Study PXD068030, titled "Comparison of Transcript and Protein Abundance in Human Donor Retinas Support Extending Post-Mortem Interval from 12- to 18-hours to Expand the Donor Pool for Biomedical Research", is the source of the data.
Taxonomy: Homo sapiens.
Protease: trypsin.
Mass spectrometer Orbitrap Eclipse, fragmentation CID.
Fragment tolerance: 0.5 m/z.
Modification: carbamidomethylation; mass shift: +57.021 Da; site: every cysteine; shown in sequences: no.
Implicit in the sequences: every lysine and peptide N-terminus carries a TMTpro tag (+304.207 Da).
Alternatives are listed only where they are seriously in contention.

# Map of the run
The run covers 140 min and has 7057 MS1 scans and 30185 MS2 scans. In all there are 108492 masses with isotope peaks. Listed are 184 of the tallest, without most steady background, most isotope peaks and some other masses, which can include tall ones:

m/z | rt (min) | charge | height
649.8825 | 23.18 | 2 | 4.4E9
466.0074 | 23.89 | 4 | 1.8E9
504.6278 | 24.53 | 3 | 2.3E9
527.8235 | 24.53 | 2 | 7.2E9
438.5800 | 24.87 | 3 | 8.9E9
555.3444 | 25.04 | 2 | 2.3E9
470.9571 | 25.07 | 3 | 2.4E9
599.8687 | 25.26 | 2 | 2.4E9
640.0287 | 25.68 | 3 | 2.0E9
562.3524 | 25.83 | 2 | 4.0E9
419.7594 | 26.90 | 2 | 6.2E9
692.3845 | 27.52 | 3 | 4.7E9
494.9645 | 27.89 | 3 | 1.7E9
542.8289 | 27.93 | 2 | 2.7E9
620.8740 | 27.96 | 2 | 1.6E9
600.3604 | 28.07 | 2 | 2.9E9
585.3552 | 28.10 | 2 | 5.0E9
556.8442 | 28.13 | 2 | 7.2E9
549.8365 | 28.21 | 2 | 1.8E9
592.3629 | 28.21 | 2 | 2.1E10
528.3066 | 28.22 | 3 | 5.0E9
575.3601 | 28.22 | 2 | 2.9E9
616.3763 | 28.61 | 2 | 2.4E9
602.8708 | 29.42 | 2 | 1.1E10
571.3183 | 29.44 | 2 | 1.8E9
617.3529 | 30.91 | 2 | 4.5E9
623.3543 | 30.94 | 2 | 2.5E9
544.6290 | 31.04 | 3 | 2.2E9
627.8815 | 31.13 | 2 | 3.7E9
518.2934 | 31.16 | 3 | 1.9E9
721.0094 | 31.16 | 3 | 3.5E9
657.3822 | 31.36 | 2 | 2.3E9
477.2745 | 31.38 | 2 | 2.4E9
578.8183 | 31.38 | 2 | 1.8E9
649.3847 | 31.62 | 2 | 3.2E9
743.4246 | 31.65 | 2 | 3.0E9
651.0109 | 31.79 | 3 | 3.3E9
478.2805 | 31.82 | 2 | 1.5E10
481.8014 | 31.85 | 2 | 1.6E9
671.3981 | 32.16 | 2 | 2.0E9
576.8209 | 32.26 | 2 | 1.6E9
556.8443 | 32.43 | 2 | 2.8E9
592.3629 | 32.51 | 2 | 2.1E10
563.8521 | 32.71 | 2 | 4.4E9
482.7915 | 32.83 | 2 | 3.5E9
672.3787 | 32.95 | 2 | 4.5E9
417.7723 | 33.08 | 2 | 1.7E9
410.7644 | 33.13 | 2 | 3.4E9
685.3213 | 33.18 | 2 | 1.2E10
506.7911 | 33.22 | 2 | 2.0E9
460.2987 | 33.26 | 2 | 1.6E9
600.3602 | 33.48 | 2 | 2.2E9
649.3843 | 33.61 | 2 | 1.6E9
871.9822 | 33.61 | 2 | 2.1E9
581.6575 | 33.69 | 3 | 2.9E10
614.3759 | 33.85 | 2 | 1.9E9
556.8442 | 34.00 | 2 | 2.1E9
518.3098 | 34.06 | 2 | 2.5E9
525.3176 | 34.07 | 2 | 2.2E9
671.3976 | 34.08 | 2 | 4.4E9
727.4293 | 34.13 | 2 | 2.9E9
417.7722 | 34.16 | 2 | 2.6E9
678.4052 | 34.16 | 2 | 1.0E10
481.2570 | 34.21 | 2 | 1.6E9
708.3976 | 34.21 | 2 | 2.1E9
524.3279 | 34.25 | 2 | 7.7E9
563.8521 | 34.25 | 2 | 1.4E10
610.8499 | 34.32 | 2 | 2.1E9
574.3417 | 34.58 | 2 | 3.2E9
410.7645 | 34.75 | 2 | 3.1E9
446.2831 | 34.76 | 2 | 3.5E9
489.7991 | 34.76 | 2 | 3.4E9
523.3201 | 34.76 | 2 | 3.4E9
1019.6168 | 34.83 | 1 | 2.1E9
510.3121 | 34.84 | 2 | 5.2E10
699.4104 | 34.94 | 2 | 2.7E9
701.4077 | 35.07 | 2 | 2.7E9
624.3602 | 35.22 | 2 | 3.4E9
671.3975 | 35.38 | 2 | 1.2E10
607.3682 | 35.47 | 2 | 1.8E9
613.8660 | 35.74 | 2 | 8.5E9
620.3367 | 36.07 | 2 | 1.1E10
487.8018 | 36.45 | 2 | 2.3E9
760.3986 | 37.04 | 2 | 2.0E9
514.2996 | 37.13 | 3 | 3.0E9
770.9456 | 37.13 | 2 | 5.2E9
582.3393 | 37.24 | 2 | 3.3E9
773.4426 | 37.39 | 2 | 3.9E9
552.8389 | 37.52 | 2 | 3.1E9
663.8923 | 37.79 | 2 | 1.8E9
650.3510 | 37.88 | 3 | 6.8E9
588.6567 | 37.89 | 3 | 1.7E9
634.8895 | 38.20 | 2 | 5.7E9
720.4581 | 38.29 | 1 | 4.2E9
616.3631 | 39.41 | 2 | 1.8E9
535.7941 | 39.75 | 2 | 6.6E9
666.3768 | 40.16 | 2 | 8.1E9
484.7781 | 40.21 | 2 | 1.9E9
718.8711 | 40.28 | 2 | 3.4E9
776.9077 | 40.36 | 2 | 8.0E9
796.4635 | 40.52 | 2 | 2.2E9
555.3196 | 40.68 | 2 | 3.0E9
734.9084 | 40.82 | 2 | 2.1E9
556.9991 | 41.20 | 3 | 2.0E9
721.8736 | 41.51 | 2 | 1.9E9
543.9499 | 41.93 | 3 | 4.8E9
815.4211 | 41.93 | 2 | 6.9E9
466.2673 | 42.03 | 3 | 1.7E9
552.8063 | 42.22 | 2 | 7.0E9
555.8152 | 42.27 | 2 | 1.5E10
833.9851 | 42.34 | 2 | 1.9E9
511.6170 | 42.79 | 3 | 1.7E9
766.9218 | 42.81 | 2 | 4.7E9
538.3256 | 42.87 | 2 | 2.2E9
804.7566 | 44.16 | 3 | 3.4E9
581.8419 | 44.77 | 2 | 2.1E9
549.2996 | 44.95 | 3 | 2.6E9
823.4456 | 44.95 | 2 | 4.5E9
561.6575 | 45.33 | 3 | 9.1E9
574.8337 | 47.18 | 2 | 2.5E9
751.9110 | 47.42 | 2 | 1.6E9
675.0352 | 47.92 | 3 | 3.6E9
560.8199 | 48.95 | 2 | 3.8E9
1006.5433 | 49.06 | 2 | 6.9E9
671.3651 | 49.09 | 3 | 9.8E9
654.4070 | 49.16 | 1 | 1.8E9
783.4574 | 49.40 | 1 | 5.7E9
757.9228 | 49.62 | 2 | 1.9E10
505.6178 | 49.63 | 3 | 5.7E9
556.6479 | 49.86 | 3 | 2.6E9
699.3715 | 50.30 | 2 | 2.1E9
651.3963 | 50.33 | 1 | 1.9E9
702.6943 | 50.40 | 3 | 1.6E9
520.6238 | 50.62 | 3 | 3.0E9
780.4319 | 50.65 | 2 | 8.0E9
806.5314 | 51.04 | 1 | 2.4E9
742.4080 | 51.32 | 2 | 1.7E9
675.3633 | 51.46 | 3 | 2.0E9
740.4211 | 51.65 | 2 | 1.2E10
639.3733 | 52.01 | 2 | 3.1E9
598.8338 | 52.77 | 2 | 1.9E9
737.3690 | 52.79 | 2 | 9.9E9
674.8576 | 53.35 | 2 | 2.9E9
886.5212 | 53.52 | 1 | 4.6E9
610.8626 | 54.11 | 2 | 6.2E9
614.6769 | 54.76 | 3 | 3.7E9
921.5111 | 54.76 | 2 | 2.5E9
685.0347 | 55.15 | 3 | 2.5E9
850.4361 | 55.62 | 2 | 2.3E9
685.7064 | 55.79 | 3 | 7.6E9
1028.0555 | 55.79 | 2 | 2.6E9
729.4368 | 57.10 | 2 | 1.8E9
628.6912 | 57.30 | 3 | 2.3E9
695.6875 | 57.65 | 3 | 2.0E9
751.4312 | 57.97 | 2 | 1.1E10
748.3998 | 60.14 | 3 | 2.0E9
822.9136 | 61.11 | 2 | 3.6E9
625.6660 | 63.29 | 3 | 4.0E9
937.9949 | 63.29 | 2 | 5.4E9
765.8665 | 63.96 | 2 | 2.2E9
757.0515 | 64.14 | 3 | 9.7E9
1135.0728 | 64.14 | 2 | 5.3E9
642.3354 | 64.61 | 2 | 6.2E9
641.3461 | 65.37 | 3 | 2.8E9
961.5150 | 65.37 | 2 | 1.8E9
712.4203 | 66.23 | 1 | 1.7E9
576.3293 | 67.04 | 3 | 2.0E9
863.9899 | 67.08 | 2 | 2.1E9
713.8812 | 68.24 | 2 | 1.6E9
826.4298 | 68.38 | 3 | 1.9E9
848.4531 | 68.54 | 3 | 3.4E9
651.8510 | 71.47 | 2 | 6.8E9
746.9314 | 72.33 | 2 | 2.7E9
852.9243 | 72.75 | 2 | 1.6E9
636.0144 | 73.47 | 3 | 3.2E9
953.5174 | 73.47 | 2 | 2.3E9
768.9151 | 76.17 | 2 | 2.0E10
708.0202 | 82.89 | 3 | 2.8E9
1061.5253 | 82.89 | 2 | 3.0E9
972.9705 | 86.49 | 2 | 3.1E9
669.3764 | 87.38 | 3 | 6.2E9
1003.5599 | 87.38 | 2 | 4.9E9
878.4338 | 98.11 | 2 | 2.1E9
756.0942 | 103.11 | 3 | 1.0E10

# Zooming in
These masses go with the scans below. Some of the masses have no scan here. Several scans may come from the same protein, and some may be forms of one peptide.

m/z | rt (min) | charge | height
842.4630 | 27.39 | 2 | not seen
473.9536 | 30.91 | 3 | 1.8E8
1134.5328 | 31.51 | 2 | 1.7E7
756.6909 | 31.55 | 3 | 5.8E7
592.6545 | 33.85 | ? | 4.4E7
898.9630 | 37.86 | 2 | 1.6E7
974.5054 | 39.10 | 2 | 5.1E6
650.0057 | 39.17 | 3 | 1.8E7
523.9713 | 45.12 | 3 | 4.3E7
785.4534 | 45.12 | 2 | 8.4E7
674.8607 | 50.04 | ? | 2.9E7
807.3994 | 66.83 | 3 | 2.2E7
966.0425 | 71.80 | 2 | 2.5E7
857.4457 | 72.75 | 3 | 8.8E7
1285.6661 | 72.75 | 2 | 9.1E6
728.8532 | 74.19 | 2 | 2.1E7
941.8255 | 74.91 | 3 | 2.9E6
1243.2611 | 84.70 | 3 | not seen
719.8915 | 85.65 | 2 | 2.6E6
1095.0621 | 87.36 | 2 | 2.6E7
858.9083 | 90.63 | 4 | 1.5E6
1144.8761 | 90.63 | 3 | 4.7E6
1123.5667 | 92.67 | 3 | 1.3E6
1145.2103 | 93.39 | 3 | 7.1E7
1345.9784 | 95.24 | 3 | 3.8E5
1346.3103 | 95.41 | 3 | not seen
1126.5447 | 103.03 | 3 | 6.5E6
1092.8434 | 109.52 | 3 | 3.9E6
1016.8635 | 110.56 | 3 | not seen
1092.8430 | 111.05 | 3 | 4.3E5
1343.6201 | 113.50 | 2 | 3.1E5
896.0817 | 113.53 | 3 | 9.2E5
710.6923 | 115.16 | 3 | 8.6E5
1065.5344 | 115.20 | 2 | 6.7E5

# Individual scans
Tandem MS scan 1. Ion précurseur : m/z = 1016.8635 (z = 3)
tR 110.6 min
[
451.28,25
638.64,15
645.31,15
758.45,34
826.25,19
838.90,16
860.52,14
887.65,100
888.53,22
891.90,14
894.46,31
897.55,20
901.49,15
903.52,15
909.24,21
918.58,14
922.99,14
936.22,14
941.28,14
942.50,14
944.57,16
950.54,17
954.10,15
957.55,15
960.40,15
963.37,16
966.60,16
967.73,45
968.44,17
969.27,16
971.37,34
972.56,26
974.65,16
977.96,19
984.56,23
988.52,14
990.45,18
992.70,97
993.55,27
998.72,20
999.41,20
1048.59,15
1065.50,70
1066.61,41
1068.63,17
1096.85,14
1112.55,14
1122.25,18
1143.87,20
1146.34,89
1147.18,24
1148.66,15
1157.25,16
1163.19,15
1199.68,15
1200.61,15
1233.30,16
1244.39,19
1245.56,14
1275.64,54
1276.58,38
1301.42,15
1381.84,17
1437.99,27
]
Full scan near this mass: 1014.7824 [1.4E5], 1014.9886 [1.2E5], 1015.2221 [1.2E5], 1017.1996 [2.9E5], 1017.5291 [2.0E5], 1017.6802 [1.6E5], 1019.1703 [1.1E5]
Peak labels:
y5	645.31
y6	758.45
b13^2+	826.25
y14^2+	838.90
y15^2+	887.65
b7	966.60
y8	971.37
y8 iso1	972.56
y17^2+	992.70
b8	1065.50
b8 iso1	1066.61
b18^2+	1096.85
b19^2+	1146.34
y20^2+	1157.25
y10	1199.68
y22^2+	1244.39
b10	1275.64
b10 iso1	1276.58
b24^2+	1437.99
Peptide candidates: {"GSLSSN[+0.9840]DVPLPDYAQDLNVIEEVIR": 0.85}

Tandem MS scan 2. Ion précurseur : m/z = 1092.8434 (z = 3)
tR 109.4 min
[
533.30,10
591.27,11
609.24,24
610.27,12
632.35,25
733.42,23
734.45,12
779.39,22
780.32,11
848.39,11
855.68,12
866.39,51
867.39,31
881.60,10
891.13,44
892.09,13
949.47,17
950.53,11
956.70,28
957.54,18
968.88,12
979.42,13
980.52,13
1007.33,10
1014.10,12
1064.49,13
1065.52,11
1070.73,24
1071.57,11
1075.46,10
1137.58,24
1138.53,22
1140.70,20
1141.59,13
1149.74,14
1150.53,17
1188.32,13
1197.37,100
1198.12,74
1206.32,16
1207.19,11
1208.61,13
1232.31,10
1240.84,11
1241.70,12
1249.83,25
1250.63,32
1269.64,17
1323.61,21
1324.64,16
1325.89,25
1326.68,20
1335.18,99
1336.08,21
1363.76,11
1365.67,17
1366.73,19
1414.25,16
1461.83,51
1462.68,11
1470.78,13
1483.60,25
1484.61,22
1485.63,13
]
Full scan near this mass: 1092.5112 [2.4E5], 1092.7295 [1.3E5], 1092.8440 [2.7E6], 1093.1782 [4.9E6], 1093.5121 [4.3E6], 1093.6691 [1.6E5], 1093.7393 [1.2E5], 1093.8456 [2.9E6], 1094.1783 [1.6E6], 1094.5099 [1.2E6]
Peak labels:
b2	533.30
y6-18	591.27
y6	609.24
y6 iso1	610.27
b3	632.35
b4	733.42
b4 iso1	734.45
y8	779.39
y8 iso1	780.32
y9-18	848.39
y9	866.39
y9 iso1	867.39
b14^2+	891.13
b6	949.47
b6 iso1	950.53
y10	979.42
b16^2+	1014.10
b7	1064.49
b7 iso1	1065.52
b17^2+	1070.73
y12	1137.58
y12 iso1	1138.53
b19^2+	1149.74
b9	1208.61
b21^2+	1249.83
y13	1250.63
b10	1323.61
b10 iso1	1324.64
y14	1365.67
b11	1483.60
b11 iso1	1484.61
Peptide candidates: {"EVVTSEDGSDCPEAMDLGTLSGIGTLDGF": 0.99}

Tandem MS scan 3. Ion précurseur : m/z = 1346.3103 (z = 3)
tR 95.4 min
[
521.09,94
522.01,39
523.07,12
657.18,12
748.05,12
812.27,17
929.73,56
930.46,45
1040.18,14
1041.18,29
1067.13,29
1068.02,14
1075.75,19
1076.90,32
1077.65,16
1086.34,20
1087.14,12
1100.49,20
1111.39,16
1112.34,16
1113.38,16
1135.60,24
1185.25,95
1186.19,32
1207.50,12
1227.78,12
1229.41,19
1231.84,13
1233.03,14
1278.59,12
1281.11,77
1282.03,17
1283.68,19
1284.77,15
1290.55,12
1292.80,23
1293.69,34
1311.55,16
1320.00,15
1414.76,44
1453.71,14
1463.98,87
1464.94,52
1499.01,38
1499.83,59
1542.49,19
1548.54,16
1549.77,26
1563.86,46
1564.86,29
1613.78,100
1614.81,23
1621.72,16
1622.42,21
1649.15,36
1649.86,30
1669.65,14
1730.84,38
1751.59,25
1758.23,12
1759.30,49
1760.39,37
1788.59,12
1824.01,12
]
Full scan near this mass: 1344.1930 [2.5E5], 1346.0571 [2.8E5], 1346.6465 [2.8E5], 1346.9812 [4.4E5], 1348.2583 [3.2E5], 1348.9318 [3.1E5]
Peak labels:
b8^2+	748.05
y7	812.27
b11^2+	929.73
y9	1040.18
y10	1111.39
b15^2+	1135.60
b16^2+	1185.25
b21^2+	1463.98
b22^2+	1499.01
b23^2+	1563.86
b24^2+	1613.78
b25^2+	1649.15
b26^2+	1730.84
Peptide candidates: {"ADNKPCLSFSEPEN[+0.9840]AVSEIEVAEVAYDAEED": 0.70, "ADN[+0.9840]KPCLSFSEPENAVSEIEVAEVAYDAEED": 0.10}
The fragments leave the site open.

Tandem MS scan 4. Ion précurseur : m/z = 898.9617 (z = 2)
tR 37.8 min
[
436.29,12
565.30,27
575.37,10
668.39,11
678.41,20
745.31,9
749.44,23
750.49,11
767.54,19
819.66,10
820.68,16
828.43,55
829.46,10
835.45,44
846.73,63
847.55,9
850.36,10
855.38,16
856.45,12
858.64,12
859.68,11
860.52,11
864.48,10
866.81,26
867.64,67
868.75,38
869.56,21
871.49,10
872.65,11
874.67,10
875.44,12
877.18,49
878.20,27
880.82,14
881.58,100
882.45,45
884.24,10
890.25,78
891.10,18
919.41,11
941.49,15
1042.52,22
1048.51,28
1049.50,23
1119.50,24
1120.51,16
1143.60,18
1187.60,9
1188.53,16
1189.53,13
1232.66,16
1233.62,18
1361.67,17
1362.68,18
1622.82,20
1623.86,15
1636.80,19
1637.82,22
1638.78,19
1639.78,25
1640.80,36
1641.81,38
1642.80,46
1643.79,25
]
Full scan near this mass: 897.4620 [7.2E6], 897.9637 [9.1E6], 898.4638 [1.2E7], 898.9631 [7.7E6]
Peak labels:
b1	436.29
b2	565.30
b3	678.41
b4	749.44
b4 iso1	750.49
b6-18	875.44
p-18^2+	890.25
y11	1048.51
y11 iso1	1049.50
y12	1119.50
y12 iso1	1120.51
y13	1232.66
y14	1361.67
b14	1622.82
b14 iso1	1623.86
Peptide candidates: {"MELAGSNTTASSPAR": 0.90}

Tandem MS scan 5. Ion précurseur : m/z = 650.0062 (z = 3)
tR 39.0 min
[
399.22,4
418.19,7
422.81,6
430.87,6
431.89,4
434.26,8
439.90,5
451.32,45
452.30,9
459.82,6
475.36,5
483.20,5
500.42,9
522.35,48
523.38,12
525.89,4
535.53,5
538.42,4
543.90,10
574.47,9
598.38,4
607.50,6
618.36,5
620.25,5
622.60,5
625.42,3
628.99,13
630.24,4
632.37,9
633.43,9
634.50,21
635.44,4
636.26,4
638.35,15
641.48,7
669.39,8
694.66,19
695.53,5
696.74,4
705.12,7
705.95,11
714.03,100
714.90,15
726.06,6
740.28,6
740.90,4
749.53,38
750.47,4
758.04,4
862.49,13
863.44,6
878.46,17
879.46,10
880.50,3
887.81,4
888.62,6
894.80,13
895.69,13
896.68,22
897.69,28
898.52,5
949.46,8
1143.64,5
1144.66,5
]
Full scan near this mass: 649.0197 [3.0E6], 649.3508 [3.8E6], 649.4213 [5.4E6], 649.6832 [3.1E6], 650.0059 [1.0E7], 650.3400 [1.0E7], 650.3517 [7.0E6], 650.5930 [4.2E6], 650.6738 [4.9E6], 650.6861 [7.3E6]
Peak labels:
b1	434.26
y1	451.32
y1 iso1	452.30
b6^2+	475.36
y6^2+	500.42
y2	522.35
y2 iso1	523.38
y7^2+	543.90
a3	634.50
y3	669.39
b10^2+	714.03
b11^2+	749.53
y11^2+	758.04
b5	862.49
b5 iso1	863.44
b6	949.46
Peptide candidates: {"EPMTVSSDQM[+15.9949]AK": 0.95}

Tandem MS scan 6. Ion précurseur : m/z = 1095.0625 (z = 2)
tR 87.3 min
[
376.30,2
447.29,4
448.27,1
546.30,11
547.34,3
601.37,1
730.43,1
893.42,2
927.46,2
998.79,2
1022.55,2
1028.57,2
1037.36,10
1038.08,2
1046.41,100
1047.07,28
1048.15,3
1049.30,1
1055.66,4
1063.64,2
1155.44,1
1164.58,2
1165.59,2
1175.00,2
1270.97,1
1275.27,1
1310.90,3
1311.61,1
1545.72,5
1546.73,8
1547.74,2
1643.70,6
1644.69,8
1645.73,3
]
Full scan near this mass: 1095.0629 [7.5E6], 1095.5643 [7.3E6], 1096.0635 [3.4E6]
Peak labels:
b2	447.29
b2 iso1	448.27
b3	546.30
b3 iso1	547.34
y5	601.37
y6	730.43
y7	893.42
b8-98	927.46
b9-98	1028.57
p-98^2+	1046.41
y10	1164.58
y15-98	1545.72
y14	1546.73
y14 iso1	1547.74
y15	1643.70
y16-98	1644.69
y16-98 iso1	1645.73
Peptide candidates: {"AAVPS[+79.9663]GASTGIYEALELR": 0.55, "AAVPSGAS[+79.9663]TGIYEALELR": 0.40}
The fragments leave the site open.

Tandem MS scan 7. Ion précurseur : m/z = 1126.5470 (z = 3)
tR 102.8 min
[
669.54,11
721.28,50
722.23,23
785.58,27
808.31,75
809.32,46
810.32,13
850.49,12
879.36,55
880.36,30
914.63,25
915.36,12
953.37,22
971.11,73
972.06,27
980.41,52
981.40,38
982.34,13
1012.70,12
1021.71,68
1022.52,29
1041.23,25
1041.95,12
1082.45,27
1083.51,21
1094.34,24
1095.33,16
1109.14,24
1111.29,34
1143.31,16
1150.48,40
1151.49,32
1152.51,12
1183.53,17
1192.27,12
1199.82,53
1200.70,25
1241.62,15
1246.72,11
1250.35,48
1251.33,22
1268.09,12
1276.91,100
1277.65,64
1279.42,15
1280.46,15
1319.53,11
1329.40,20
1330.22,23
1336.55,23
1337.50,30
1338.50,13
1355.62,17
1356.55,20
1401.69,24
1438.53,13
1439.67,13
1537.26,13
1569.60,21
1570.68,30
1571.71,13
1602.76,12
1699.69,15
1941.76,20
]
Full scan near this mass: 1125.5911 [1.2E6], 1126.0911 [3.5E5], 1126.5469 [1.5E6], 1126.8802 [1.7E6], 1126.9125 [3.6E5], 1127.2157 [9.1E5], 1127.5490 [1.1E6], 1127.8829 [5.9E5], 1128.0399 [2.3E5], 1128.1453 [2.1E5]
Peak labels:
y7	721.28
y7 iso1	722.23
y8	808.31
y8 iso1	809.32
y9	879.36
y9 iso1	880.36
b6	953.37
b15^2+	971.11
y10	980.41
y10 iso1	981.40
b16-18^2+	1012.70
b16^2+	1021.71
b7	1082.45
b7 iso1	1083.51
b19^2+	1143.31
y12	1150.48
y12 iso1	1151.49
b8	1183.53
b20^2+	1199.82
b21^2+	1250.35
y13	1279.42
y14-17	1319.53
b23^2+	1329.40
y14	1336.55
b10	1355.62
Peptide candidates: {"DVSSFLETTADVEEITGEGLTASGSGDVMR": 0.90}

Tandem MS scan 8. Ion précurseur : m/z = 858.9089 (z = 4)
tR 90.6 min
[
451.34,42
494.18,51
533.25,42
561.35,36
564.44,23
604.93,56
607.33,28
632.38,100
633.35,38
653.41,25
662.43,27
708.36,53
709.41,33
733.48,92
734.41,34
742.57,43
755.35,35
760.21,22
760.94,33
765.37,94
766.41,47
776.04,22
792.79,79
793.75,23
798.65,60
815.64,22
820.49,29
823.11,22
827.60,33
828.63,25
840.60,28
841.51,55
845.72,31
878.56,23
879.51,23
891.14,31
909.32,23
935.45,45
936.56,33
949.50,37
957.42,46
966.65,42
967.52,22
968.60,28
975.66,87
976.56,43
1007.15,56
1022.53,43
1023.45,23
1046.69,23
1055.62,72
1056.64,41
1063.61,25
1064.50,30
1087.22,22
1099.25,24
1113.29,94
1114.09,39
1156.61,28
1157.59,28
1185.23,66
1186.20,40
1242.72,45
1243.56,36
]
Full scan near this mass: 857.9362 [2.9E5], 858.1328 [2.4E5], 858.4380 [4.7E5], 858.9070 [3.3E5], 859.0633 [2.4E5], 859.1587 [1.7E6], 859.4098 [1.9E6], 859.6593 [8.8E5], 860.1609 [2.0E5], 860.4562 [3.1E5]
Relative to scan 2, this peptide measures about 156.10 Da heavier. The peaks in common include that scan's b2, b3, b4, b6 and b7. Shifted by that mass: that scan's y6 to 765.37 (y7 here), y8 to 935.45 (y9 here), y9 to 1022.53 (y10 here).
Peak labels:
y4	494.18
b2	533.25
y5	607.33
b3	632.38
b3 iso1	633.35
b10^2+	662.43
y6	708.36
b4	733.48
b4 iso1	734.41
y7	765.37
y7 iso1	766.41
b5	820.49
y8	878.56
y9	935.45
y9 iso1	936.56
b6	949.50
y19^2+	975.66
y10	1022.53
y10 iso1	1023.45
y20^2+	1055.62
b7	1064.50
b18^2+	1099.25
y21^2+	1113.29
y22^2+	1156.61
y23^2+	1185.23
y24^2+	1242.72
Peptide candidates: {"EVVTSEDGSDCPEAMDLGTLSGIGTLDGFR": 0.99}

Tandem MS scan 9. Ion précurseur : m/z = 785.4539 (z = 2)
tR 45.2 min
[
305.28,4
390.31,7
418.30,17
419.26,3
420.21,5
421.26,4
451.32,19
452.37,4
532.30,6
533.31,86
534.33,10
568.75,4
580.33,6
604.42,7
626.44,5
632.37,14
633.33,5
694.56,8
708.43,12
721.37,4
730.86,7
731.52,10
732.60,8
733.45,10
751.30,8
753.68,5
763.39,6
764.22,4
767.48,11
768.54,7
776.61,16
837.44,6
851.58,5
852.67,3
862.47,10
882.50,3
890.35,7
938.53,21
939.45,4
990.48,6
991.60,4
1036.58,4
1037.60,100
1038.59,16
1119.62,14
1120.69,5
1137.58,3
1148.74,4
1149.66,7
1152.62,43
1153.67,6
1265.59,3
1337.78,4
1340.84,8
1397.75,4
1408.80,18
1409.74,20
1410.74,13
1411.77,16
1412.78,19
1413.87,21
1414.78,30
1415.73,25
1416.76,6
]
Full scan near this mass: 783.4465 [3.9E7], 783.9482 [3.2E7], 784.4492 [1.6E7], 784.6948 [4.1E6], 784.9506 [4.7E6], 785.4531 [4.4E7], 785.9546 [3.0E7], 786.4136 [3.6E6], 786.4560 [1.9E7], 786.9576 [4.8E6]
Peak labels:
a1	390.31
b1	418.30
y1	451.32
y1 iso1	452.37
b2	533.31
b2 iso1	534.33
y2	580.33
a3	604.42
b3	632.37
b3 iso1	633.33
y3	708.43
b4	733.45
p-18^2+	776.61
y4	837.44
b5	862.47
y5	938.53
y5 iso1	939.45
b6	990.48
b6 iso1	991.60
y6	1037.60
y6 iso1	1038.59
b7	1119.62
b7 iso1	1120.69
y7	1152.62
y7 iso1	1153.67
Peptide candidates: {"LN[+0.9840]VTEQEK": 0.98}

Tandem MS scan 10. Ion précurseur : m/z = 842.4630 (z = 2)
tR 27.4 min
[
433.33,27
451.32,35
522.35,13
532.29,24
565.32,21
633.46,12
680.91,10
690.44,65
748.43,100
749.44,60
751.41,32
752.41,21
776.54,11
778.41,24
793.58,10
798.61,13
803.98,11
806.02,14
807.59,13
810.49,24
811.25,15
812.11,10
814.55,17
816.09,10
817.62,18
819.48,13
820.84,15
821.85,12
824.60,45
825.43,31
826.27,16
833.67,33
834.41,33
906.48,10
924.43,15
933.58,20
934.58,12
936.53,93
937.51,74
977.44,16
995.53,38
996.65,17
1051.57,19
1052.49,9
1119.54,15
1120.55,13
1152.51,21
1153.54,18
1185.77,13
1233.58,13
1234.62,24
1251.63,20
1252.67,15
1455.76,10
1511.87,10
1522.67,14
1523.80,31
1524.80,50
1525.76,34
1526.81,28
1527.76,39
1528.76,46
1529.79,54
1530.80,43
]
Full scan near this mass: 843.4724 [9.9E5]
Peak labels:
b1 or y1-18	433.33
y1	451.32
b2	532.29
y2	565.32
b3	633.46
b4	748.43
b4 iso1	749.44
y4	751.41
p-18^2+	833.67
p-17^2+	834.41
b6	933.58
b6 iso1	934.58
y6	936.53
y7	1051.57
y7 iso1	1052.49
b8	1119.54
b8 iso1	1120.55
y8	1152.51
y8 iso1	1153.54
b9	1233.58
y9-17	1234.62
y9	1251.63
y9 iso1	1252.67
Peptide candidates: {"QVTN[+0.9840]GQGENK": 0.98}

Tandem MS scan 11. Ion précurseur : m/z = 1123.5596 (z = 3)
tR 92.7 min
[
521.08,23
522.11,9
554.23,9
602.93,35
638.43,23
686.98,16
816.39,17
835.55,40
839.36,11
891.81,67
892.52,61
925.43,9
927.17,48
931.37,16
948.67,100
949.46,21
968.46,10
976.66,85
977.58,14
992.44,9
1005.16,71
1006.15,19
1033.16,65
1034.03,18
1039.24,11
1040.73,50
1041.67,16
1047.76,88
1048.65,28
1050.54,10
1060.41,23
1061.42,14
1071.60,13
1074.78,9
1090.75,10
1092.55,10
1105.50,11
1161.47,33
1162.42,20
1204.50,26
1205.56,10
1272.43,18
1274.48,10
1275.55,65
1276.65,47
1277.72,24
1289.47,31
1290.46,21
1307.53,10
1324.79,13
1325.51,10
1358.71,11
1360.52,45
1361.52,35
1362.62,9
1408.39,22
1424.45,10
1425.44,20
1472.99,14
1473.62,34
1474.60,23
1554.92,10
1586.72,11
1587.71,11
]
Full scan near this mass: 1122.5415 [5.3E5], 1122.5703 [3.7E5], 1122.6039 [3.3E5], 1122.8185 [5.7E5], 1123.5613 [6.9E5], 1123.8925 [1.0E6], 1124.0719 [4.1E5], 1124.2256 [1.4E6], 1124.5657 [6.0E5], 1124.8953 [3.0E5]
Peak labels:
y4	554.23
b8^2+	602.93
b9^2+	638.43
b10^2+	686.98
y6	816.39
b13^2+	835.55
b5	839.36
b14^2+	891.81
y7	931.37
b15^2+	948.67
b16^2+	1005.16
b17^2+	1040.73
y18^2+	1047.76
y8	1060.41
y8 iso1	1061.42
y9	1161.47
y9 iso1	1162.42
b8	1204.50
b8 iso1	1205.56
y10-17	1272.43
b9	1275.55
b9 iso1	1276.65
y10	1289.47
y10 iso1	1290.46
b22^2+	1358.71
y11	1360.52
y11 iso1	1361.52
b23^2+	1408.39
b24^2+	1472.99
y12	1473.62
y12 iso1	1474.60
y13	1586.72
y13 iso1	1587.71
Peptide candidates: {"YGGQEHLDAPPAELLLAQTEDYVEYSR": 0.99}

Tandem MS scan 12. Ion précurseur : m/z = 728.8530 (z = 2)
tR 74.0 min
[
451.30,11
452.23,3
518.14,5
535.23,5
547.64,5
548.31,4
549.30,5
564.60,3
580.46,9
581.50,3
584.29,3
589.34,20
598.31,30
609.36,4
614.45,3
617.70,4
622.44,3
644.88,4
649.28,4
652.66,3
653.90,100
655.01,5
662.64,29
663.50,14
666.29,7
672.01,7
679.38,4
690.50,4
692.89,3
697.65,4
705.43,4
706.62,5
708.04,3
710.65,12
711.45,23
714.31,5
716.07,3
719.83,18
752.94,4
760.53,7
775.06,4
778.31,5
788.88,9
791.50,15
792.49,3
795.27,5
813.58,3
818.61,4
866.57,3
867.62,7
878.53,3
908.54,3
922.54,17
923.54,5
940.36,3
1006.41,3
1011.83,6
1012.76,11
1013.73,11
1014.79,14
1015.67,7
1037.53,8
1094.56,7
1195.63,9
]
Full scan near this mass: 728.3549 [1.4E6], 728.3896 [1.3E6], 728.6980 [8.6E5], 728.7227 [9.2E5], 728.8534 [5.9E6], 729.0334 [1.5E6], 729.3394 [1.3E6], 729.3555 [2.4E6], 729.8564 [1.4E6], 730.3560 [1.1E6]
Peak labels:
y5	535.23
b2	549.30
y6-17	649.28
b3	662.64
b3 iso1	663.50
y6	666.29
p-18^2+	719.83
y7-17	778.31
b4	791.50
b4 iso1	792.49
y7	795.27
b5	922.54
b5 iso1	923.54
b6	1037.53
b7	1094.56
b8	1195.63
Peptide candidates: {"LMIEMDGTEN": 0.99}

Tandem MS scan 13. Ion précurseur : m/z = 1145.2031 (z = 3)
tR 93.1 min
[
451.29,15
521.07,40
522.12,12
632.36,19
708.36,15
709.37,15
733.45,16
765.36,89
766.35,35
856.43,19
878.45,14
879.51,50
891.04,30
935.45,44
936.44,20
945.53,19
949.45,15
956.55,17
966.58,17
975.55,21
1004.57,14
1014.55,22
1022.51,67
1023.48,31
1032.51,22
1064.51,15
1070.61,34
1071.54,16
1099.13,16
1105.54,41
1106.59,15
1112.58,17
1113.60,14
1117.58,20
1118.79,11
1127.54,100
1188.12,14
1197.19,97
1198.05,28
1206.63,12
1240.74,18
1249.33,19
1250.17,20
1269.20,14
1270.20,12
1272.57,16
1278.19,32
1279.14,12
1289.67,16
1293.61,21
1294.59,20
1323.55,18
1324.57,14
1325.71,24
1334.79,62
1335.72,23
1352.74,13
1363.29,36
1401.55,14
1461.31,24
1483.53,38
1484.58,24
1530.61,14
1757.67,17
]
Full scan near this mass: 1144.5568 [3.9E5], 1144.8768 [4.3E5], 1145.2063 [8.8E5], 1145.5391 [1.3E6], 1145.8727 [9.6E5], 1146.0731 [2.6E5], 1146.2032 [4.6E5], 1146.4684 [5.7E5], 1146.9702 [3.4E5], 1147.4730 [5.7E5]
Peak labels: -
Peptide candidates: no confident match

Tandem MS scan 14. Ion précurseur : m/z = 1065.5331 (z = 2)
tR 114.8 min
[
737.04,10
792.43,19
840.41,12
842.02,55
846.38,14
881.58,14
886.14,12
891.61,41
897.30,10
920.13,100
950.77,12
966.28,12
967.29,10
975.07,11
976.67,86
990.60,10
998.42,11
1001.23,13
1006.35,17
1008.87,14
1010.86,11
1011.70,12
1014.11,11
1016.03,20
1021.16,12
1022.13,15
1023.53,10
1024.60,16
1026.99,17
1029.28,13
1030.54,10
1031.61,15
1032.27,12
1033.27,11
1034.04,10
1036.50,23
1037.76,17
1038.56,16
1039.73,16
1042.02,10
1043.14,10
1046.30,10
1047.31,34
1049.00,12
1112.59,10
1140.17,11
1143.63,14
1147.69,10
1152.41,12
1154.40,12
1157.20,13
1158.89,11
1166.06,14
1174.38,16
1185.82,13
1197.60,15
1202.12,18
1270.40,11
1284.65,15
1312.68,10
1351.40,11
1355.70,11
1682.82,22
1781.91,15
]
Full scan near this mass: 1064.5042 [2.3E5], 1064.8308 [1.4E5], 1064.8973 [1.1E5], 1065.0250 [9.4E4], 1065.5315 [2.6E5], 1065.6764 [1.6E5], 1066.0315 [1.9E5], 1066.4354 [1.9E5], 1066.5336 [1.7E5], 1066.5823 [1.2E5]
Peak labels:
y8	846.38
b7-18	1006.35
b7	1024.60
b9	1284.65
b10	1355.70
b13	1682.82
b14	1781.91
Peptide candidates: {"SGETEDTFIADLVVGLC": 0.90}

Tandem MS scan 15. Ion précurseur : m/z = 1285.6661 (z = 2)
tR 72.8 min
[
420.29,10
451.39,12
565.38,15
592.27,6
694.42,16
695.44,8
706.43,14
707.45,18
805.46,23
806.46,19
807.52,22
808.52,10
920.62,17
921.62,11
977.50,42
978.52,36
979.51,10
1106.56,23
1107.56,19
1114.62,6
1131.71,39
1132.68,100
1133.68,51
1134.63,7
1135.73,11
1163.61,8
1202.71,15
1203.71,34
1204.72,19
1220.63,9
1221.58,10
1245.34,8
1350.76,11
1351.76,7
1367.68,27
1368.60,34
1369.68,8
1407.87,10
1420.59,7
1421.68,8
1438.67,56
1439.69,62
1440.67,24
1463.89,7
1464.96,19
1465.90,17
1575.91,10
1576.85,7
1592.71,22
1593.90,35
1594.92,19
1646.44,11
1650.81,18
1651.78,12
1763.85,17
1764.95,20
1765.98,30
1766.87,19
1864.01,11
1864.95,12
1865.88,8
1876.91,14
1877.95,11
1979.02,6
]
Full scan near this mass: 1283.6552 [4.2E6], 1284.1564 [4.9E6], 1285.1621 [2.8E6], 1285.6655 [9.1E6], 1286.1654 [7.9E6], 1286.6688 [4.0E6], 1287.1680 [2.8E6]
Peak labels:
b1	420.29
y1	451.39
y2	565.38
b3	592.27
y3	694.42
b4	706.43
b5	805.46
y4	807.52
y4 iso1	808.52
y5	920.62
y5 iso1	921.62
b7	977.50
b8	1106.56
b8 iso1	1107.56
y7-18	1114.62
y7	1132.68
y7 iso1	1133.68
b9	1163.61
y8	1203.71
y8 iso1	1204.72
b10	1220.63
y9	1350.76
y9 iso1	1351.76
b11	1367.68
y10	1407.87
b12-18	1420.59
b12-17	1421.68
b12	1438.67
b12 iso1	1439.69
y11	1464.96
y11 iso1	1465.90
y12-18	1575.91
y12	1593.90
y12 iso1	1594.92
b14	1650.81
b14 iso1	1651.78
b15	1763.85
b15 iso1	1764.95
y14	1765.98
y14 iso1	1766.87
y15	1864.95
y15 iso1	1865.88
b16	1876.91
b16 iso1	1877.95
y16	1979.02
Peptide candidates: {"DATNVGDEGGFAPN[+0.9840]ILENK": 0.98}

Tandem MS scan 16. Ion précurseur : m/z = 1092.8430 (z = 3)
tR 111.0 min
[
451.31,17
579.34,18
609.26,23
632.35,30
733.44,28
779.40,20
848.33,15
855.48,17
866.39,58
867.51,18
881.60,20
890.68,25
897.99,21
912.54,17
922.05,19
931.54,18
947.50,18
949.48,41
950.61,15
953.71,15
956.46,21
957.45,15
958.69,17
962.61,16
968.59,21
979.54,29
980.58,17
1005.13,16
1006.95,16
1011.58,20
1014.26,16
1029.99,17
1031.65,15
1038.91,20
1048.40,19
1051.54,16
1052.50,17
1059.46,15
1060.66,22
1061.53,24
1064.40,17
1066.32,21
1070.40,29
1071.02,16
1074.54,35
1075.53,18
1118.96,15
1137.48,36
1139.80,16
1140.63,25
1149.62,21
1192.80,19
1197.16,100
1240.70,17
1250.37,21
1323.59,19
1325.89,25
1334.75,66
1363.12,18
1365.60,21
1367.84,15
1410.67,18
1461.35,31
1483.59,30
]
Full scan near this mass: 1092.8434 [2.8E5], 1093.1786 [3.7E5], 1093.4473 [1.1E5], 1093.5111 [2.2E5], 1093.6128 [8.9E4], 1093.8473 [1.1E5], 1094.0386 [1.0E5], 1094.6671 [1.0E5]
The same precursor as scan 2, but 2 min later. Shared peaks include that scan's b17^2+, b19^2+, y6, y8, y9, y10, y12 and y14.
Peak labels:
y4	451.31
y6	609.26
b3	632.35
b4	733.44
y8	779.40
y9-18	848.33
y9	866.39
y9 iso1	867.51
b15-18^2+	947.50
b6	949.48
b6 iso1	950.61
b15^2+	956.46
y10	979.54
y10 iso1	980.58
b17-18^2+	1061.53
b7	1064.40
b17^2+	1070.40
y12	1137.48
b19-18^2+	1140.63
b19^2+	1149.62
b20-18^2+	1197.16
b21-18^2+	1240.70
b10	1323.59
b23^2+	1334.75
b24^2+	1363.12
y14	1365.60
b26-18^2+	1461.35
b11	1483.59
Peptide candidates: {"EVVTSEDGSDCPEAMDLGTLSGIGTLDGF": 0.99}

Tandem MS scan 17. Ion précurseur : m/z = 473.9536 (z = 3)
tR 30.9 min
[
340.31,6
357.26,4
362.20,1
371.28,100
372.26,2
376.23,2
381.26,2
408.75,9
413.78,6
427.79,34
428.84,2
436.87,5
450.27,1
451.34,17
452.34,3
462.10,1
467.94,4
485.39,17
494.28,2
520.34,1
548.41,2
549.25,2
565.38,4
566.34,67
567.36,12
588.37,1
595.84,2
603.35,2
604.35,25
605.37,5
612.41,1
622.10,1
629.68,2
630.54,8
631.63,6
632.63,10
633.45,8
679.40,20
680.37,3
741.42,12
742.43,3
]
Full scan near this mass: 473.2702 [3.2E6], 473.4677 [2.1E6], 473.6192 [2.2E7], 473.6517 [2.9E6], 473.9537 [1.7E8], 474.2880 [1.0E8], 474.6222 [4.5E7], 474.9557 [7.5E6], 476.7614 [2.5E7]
Peak labels:
y3^2+	340.31
b4^2+	371.28
b1	376.23
y4^2+	408.75
b5^2+	427.79
y1	451.34
y1 iso1	452.34
b6^2+	485.39
y2-18	548.41
y2	566.34
y2 iso1	567.36
b3	604.35
b3 iso1	605.37
y3	679.40
y3 iso1	680.37
b4	741.42
b4 iso1	742.43
Peptide candidates: {"AVEHIN[+0.9840]K": 0.99}

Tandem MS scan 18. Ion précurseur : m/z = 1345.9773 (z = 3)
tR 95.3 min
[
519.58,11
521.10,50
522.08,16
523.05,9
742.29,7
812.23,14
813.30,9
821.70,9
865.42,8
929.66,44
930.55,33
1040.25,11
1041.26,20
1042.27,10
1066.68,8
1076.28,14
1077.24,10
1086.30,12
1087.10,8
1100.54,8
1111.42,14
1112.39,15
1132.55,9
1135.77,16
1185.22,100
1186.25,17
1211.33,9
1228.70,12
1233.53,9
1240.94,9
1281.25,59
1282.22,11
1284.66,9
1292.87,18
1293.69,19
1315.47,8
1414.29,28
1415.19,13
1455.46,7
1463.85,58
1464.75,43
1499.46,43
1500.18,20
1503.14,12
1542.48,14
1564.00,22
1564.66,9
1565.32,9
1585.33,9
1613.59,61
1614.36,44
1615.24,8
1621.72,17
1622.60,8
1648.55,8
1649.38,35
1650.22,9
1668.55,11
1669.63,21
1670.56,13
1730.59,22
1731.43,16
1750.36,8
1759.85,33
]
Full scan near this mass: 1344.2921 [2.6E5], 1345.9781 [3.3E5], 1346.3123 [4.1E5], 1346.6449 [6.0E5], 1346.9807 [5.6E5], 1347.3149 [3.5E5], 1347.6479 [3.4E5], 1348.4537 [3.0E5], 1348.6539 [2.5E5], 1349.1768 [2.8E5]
Peak labels:
b4^2+	519.58
y7	812.23
y7 iso1	813.30
b9^2+	821.70
b11^2+	929.66
y9	1040.25
y10	1111.42
b18^2+	1292.87
b25^2+	1648.55
y15	1668.55
Peptide candidates: {"ADNKPCLSFSEPENAVSEIEVAEVAYDAEED": 0.90}

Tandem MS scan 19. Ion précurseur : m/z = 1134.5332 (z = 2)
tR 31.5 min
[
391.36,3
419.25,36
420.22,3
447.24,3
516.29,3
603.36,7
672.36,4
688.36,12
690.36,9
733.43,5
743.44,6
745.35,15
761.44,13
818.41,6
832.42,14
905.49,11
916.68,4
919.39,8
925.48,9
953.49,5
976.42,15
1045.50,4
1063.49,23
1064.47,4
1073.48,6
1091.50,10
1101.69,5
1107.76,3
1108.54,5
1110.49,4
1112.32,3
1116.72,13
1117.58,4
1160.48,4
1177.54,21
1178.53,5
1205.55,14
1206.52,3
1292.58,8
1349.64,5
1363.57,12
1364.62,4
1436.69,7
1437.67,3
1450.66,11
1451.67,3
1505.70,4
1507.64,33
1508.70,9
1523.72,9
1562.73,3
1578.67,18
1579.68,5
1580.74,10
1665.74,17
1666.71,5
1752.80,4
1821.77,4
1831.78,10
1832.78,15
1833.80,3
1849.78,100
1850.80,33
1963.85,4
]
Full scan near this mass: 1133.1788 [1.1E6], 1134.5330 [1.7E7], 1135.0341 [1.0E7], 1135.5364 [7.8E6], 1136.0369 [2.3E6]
Peak labels:
a1	391.36
b1	419.25
b1 iso1	420.22
y4	447.24
b3	603.36
b4-18	672.36
y7	688.36
b4	690.36
a5	733.43
b5-18	743.44
y8	745.35
b5	761.44
b6	818.41
y9	832.42
b7	905.49
y10	919.39
y20^2+	925.48
y11	976.42
y12-18	1045.50
y12	1063.49
y12 iso1	1064.47
b8-18	1073.48
b8	1091.50
y13-17	1160.48
y13	1177.54
y13 iso1	1178.53
b9	1205.55
b9 iso1	1206.52
b10	1292.58
b11	1349.64
y14	1363.57
y14 iso1	1364.62
b12	1436.69
b12 iso1	1437.67
y15	1450.66
y15 iso1	1451.67
b13-18	1505.70
y16	1507.64
y16 iso1	1508.70
b13	1523.72
b14-18	1562.73
y17	1578.67
y17 iso1	1579.68
b14	1580.74
y18	1665.74
y18 iso1	1666.71
y19	1752.80
b17	1821.77
y20-18	1831.78
y20-17	1832.78
y20-17 iso1	1833.80
y20	1849.78
y20 iso1	1850.80
Peptide candidates: {"NPSSAGSWNSGSSGPGSTGNR": 0.99}

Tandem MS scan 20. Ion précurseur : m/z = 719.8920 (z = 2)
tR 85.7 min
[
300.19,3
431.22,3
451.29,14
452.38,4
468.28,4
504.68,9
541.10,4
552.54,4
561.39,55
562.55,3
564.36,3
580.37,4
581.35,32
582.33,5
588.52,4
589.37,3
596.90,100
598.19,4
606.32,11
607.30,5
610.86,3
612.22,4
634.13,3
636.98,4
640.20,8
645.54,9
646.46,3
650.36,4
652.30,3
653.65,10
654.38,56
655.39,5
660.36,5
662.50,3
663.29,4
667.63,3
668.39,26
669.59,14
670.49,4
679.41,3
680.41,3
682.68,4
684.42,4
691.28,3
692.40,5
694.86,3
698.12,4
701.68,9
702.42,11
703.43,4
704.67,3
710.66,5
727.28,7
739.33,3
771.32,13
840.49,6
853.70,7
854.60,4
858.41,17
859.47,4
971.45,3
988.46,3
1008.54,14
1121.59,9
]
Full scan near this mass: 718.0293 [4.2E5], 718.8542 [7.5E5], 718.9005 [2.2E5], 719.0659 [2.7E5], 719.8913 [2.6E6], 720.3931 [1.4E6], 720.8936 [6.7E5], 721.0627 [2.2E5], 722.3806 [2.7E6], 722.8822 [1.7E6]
Peak labels:
y3-18	300.19
y4	431.22
b1	468.28
b2	581.35
b2 iso1	582.33
b3-18	650.36
b3	668.39
y7	771.32
y8-18	840.49
y8	858.41
y8 iso1	859.47
y9	971.45
b6	1008.54
b7	1121.59
Peptide candidates: {"YISPDQLADL": 0.99}

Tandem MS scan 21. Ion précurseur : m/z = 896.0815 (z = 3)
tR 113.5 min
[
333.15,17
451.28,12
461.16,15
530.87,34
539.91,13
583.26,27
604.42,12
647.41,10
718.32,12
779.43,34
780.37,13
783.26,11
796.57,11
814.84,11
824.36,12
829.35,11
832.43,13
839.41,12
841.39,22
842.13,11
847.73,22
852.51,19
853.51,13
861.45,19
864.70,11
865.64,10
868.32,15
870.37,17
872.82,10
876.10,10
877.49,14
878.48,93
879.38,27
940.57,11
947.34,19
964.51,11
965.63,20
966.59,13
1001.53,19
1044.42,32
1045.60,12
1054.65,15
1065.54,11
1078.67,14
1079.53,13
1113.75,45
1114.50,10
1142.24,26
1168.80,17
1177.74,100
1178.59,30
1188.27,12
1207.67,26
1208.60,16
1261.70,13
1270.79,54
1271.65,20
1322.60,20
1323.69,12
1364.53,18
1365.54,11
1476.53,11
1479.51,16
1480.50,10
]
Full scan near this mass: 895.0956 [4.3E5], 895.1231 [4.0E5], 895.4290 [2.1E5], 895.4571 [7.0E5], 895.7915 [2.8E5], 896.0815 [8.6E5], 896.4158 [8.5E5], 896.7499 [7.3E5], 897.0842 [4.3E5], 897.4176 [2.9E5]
Peak labels:
y2	333.15
y4	461.16
b2	583.26
y5	647.41
b4	779.43
b4 iso1	780.37
b12-18^2+	832.43
b12^2+	841.39
b5	878.48
b5 iso1	879.38
b6	965.63
b6 iso1	966.59
b7	1078.67
b16^2+	1113.75
b17^2+	1142.24
b18^2+	1177.74
b8	1207.67
b8 iso1	1208.60
b19-18^2+	1261.70
b19^2+	1270.79
b9	1322.60
b9 iso1	1323.69
y11	1364.53
y11 iso1	1365.54
y12	1479.51
y12 iso1	1480.50
Peptide candidates: {"DYPVVSIEDPFDQDDWGAWQ": 0.99}

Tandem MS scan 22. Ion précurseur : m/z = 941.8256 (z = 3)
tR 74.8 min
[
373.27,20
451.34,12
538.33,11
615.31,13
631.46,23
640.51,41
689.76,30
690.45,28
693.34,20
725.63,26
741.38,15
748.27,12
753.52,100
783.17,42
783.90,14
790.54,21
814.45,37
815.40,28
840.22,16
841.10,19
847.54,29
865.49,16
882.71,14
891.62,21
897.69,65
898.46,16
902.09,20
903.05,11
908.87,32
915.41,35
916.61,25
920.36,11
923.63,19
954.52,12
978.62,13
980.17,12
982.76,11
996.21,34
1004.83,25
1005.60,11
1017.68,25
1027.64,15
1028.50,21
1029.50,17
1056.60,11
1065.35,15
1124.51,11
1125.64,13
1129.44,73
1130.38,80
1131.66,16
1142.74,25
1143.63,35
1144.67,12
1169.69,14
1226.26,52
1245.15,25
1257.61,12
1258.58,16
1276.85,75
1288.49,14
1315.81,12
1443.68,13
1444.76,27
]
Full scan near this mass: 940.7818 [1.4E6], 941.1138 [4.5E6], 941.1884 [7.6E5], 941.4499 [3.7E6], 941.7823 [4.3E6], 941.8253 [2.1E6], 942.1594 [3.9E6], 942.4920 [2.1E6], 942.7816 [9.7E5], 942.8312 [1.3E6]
Peak labels:
y3	373.27
y5	615.31
b5	790.54
y15^2+	847.54
y7	865.49
b16^2+	923.63
y8	978.62
b17^2+	980.17
y19^2+	1017.68
b20^2+	1169.69
b21^2+	1226.26
b22^2+	1276.85
Peptide candidates: {"ALLSTPN[+0.9840]GAPEGTTTEISYEITPR": 0.85}

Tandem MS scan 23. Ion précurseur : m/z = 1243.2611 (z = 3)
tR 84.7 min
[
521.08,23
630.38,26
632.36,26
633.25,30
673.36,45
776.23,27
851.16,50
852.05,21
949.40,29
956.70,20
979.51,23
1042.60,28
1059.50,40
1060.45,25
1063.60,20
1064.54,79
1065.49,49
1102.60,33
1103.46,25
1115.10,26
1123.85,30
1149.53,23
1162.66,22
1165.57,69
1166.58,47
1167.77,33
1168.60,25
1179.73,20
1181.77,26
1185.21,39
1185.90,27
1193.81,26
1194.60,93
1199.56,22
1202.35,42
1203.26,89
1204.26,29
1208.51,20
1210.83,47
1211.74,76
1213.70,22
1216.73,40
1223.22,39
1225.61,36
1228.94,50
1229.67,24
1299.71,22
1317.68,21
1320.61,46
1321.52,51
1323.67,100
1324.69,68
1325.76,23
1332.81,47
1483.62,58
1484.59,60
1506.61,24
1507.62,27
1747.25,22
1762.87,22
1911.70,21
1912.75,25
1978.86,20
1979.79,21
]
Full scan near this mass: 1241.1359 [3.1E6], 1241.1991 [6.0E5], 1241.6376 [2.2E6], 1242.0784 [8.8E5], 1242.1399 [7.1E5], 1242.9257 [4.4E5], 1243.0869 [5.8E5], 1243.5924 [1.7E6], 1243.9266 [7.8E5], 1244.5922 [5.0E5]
Peak labels:
b3	632.36
y19^3+	673.36
b6	949.40
b15^2+	956.70
b7	1064.54
b7 iso1	1065.49
b19^2+	1149.53
y22^2+	1202.35
b9	1208.51
y11	1228.94
b10	1323.67
b10 iso1	1324.69
b11	1483.62
b11 iso1	1484.59
b14-18	1762.87
b15	1911.70
b15 iso1	1912.75
Peptide candidates: {"EVVTSEDGSDCPEAMDLGTLSGIGTLDGFRHR with an M+2 precursor": 0.85}

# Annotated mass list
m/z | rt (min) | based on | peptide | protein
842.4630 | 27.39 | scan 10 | QVTN[+0.9840]GQGENK | SPAG9
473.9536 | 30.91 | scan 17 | AVEHIN[+0.9840]K | ENO1
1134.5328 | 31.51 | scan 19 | NPSSAGSWNSGSSGPGSTGNR | FGA
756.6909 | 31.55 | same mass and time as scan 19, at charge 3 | NPSSAGSWNSGSSGPGSTGNR | FGA
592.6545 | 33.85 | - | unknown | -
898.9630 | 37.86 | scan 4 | MELAGSNTTASSPAR | BAZ2A
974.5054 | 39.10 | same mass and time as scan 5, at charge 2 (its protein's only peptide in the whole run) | EPMTVSSDQM[+15.9949]AK | CA3 (rests on one peptide)
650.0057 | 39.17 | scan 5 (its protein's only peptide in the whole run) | EPMTVSSDQM[+15.9949]AK | CA3 (rests on one peptide)
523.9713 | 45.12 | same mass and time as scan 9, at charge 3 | LN[+0.9840]VTEQEK | ENO1
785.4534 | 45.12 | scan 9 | LN[+0.9840]VTEQEK | ENO1
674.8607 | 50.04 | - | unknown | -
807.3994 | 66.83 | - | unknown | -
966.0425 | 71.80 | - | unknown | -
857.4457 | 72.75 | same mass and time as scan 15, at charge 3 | DATNVGDEGGFAPN[+0.9840]ILENK | ENO1
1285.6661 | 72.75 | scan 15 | DATNVGDEGGFAPN[+0.9840]ILENK | ENO1
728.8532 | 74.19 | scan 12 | LMIEMDGTEN | ENO1
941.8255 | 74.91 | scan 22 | ALLSTPN[+0.9840]GAPEGTTTEISYEITPR | BAZ2A
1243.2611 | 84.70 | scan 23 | EVVTSEDGSDCPEAMDLGTLSGIGTLDGFRHR with an M+2 precursor | FGA
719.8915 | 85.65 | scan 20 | YISPDQLADL | ENO1
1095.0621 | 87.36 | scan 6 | AAVPS[+79.9663]GASTGIYEALELR (site uncertain) | ENO1 (or a close relative)
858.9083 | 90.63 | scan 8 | EVVTSEDGSDCPEAMDLGTLSGIGTLDGFR | FGA
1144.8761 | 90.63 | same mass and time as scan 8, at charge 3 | EVVTSEDGSDCPEAMDLGTLSGIGTLDGFR | FGA
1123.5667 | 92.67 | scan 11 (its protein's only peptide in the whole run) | YGGQEHLDAPPAELLLAQTEDYVEYSR | SLU7 (rests on one peptide)
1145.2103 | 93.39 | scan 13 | unknown | -
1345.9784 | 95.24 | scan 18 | ADNKPCLSFSEPENAVSEIEVAEVAYDAEED | SNX16
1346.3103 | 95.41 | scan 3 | ADNKPCLSFSEPEN[+0.9840]AVSEIEVAEVAYDAEED (uncertain) | SNX16, if the peptide is right
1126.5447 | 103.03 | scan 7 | DVSSFLETTADVEEITGEGLTASGSGDVMR | BAZ2A
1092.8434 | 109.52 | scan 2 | EVVTSEDGSDCPEAMDLGTLSGIGTLDGF | FGA
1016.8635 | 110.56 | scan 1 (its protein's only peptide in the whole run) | GSLSSN[+0.9840]DVPLPDYAQDLNVIEEVIR | DYM (rests on one peptide)
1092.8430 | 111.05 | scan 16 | EVVTSEDGSDCPEAMDLGTLSGIGTLDGF | FGA
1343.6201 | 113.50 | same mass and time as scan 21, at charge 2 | DYPVVSIEDPFDQDDWGAWQ | ENO1
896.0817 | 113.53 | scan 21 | DYPVVSIEDPFDQDDWGAWQ | ENO1
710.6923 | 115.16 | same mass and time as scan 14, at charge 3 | SGETEDTFIADLVVGLC | ENO1 (or a close relative)
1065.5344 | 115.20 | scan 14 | SGETEDTFIADLVVGLC | ENO1 (or a close relative)

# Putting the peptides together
- Scans 2, 8, 16, 19 and 23: 4 peptides of Fibrinogen alpha chain (FGA, P02671). These scans cover residues 288-308 and 481-512 of its 866 residues.
- Scans 4, 7 and 22: 3 peptides of Bromodomain adjacent to zinc finger domain protein 2A (BAZ2A, Q9UIF9). These scans cover residues 514-543, 1173-1187 and 1617-1640 of its 1905 residues.
- Scans 6, 9, 12, 14, 15, 17, 20 and 21: 8 peptides of Alpha-enolase (ENO1, P06733). These scans cover residues 33-50, 65-71, 82-89, 93-102, 203-221, 270-279, 286-305 and 373-389 of its 434 residues. 2 of the peptides could also come from a close relative.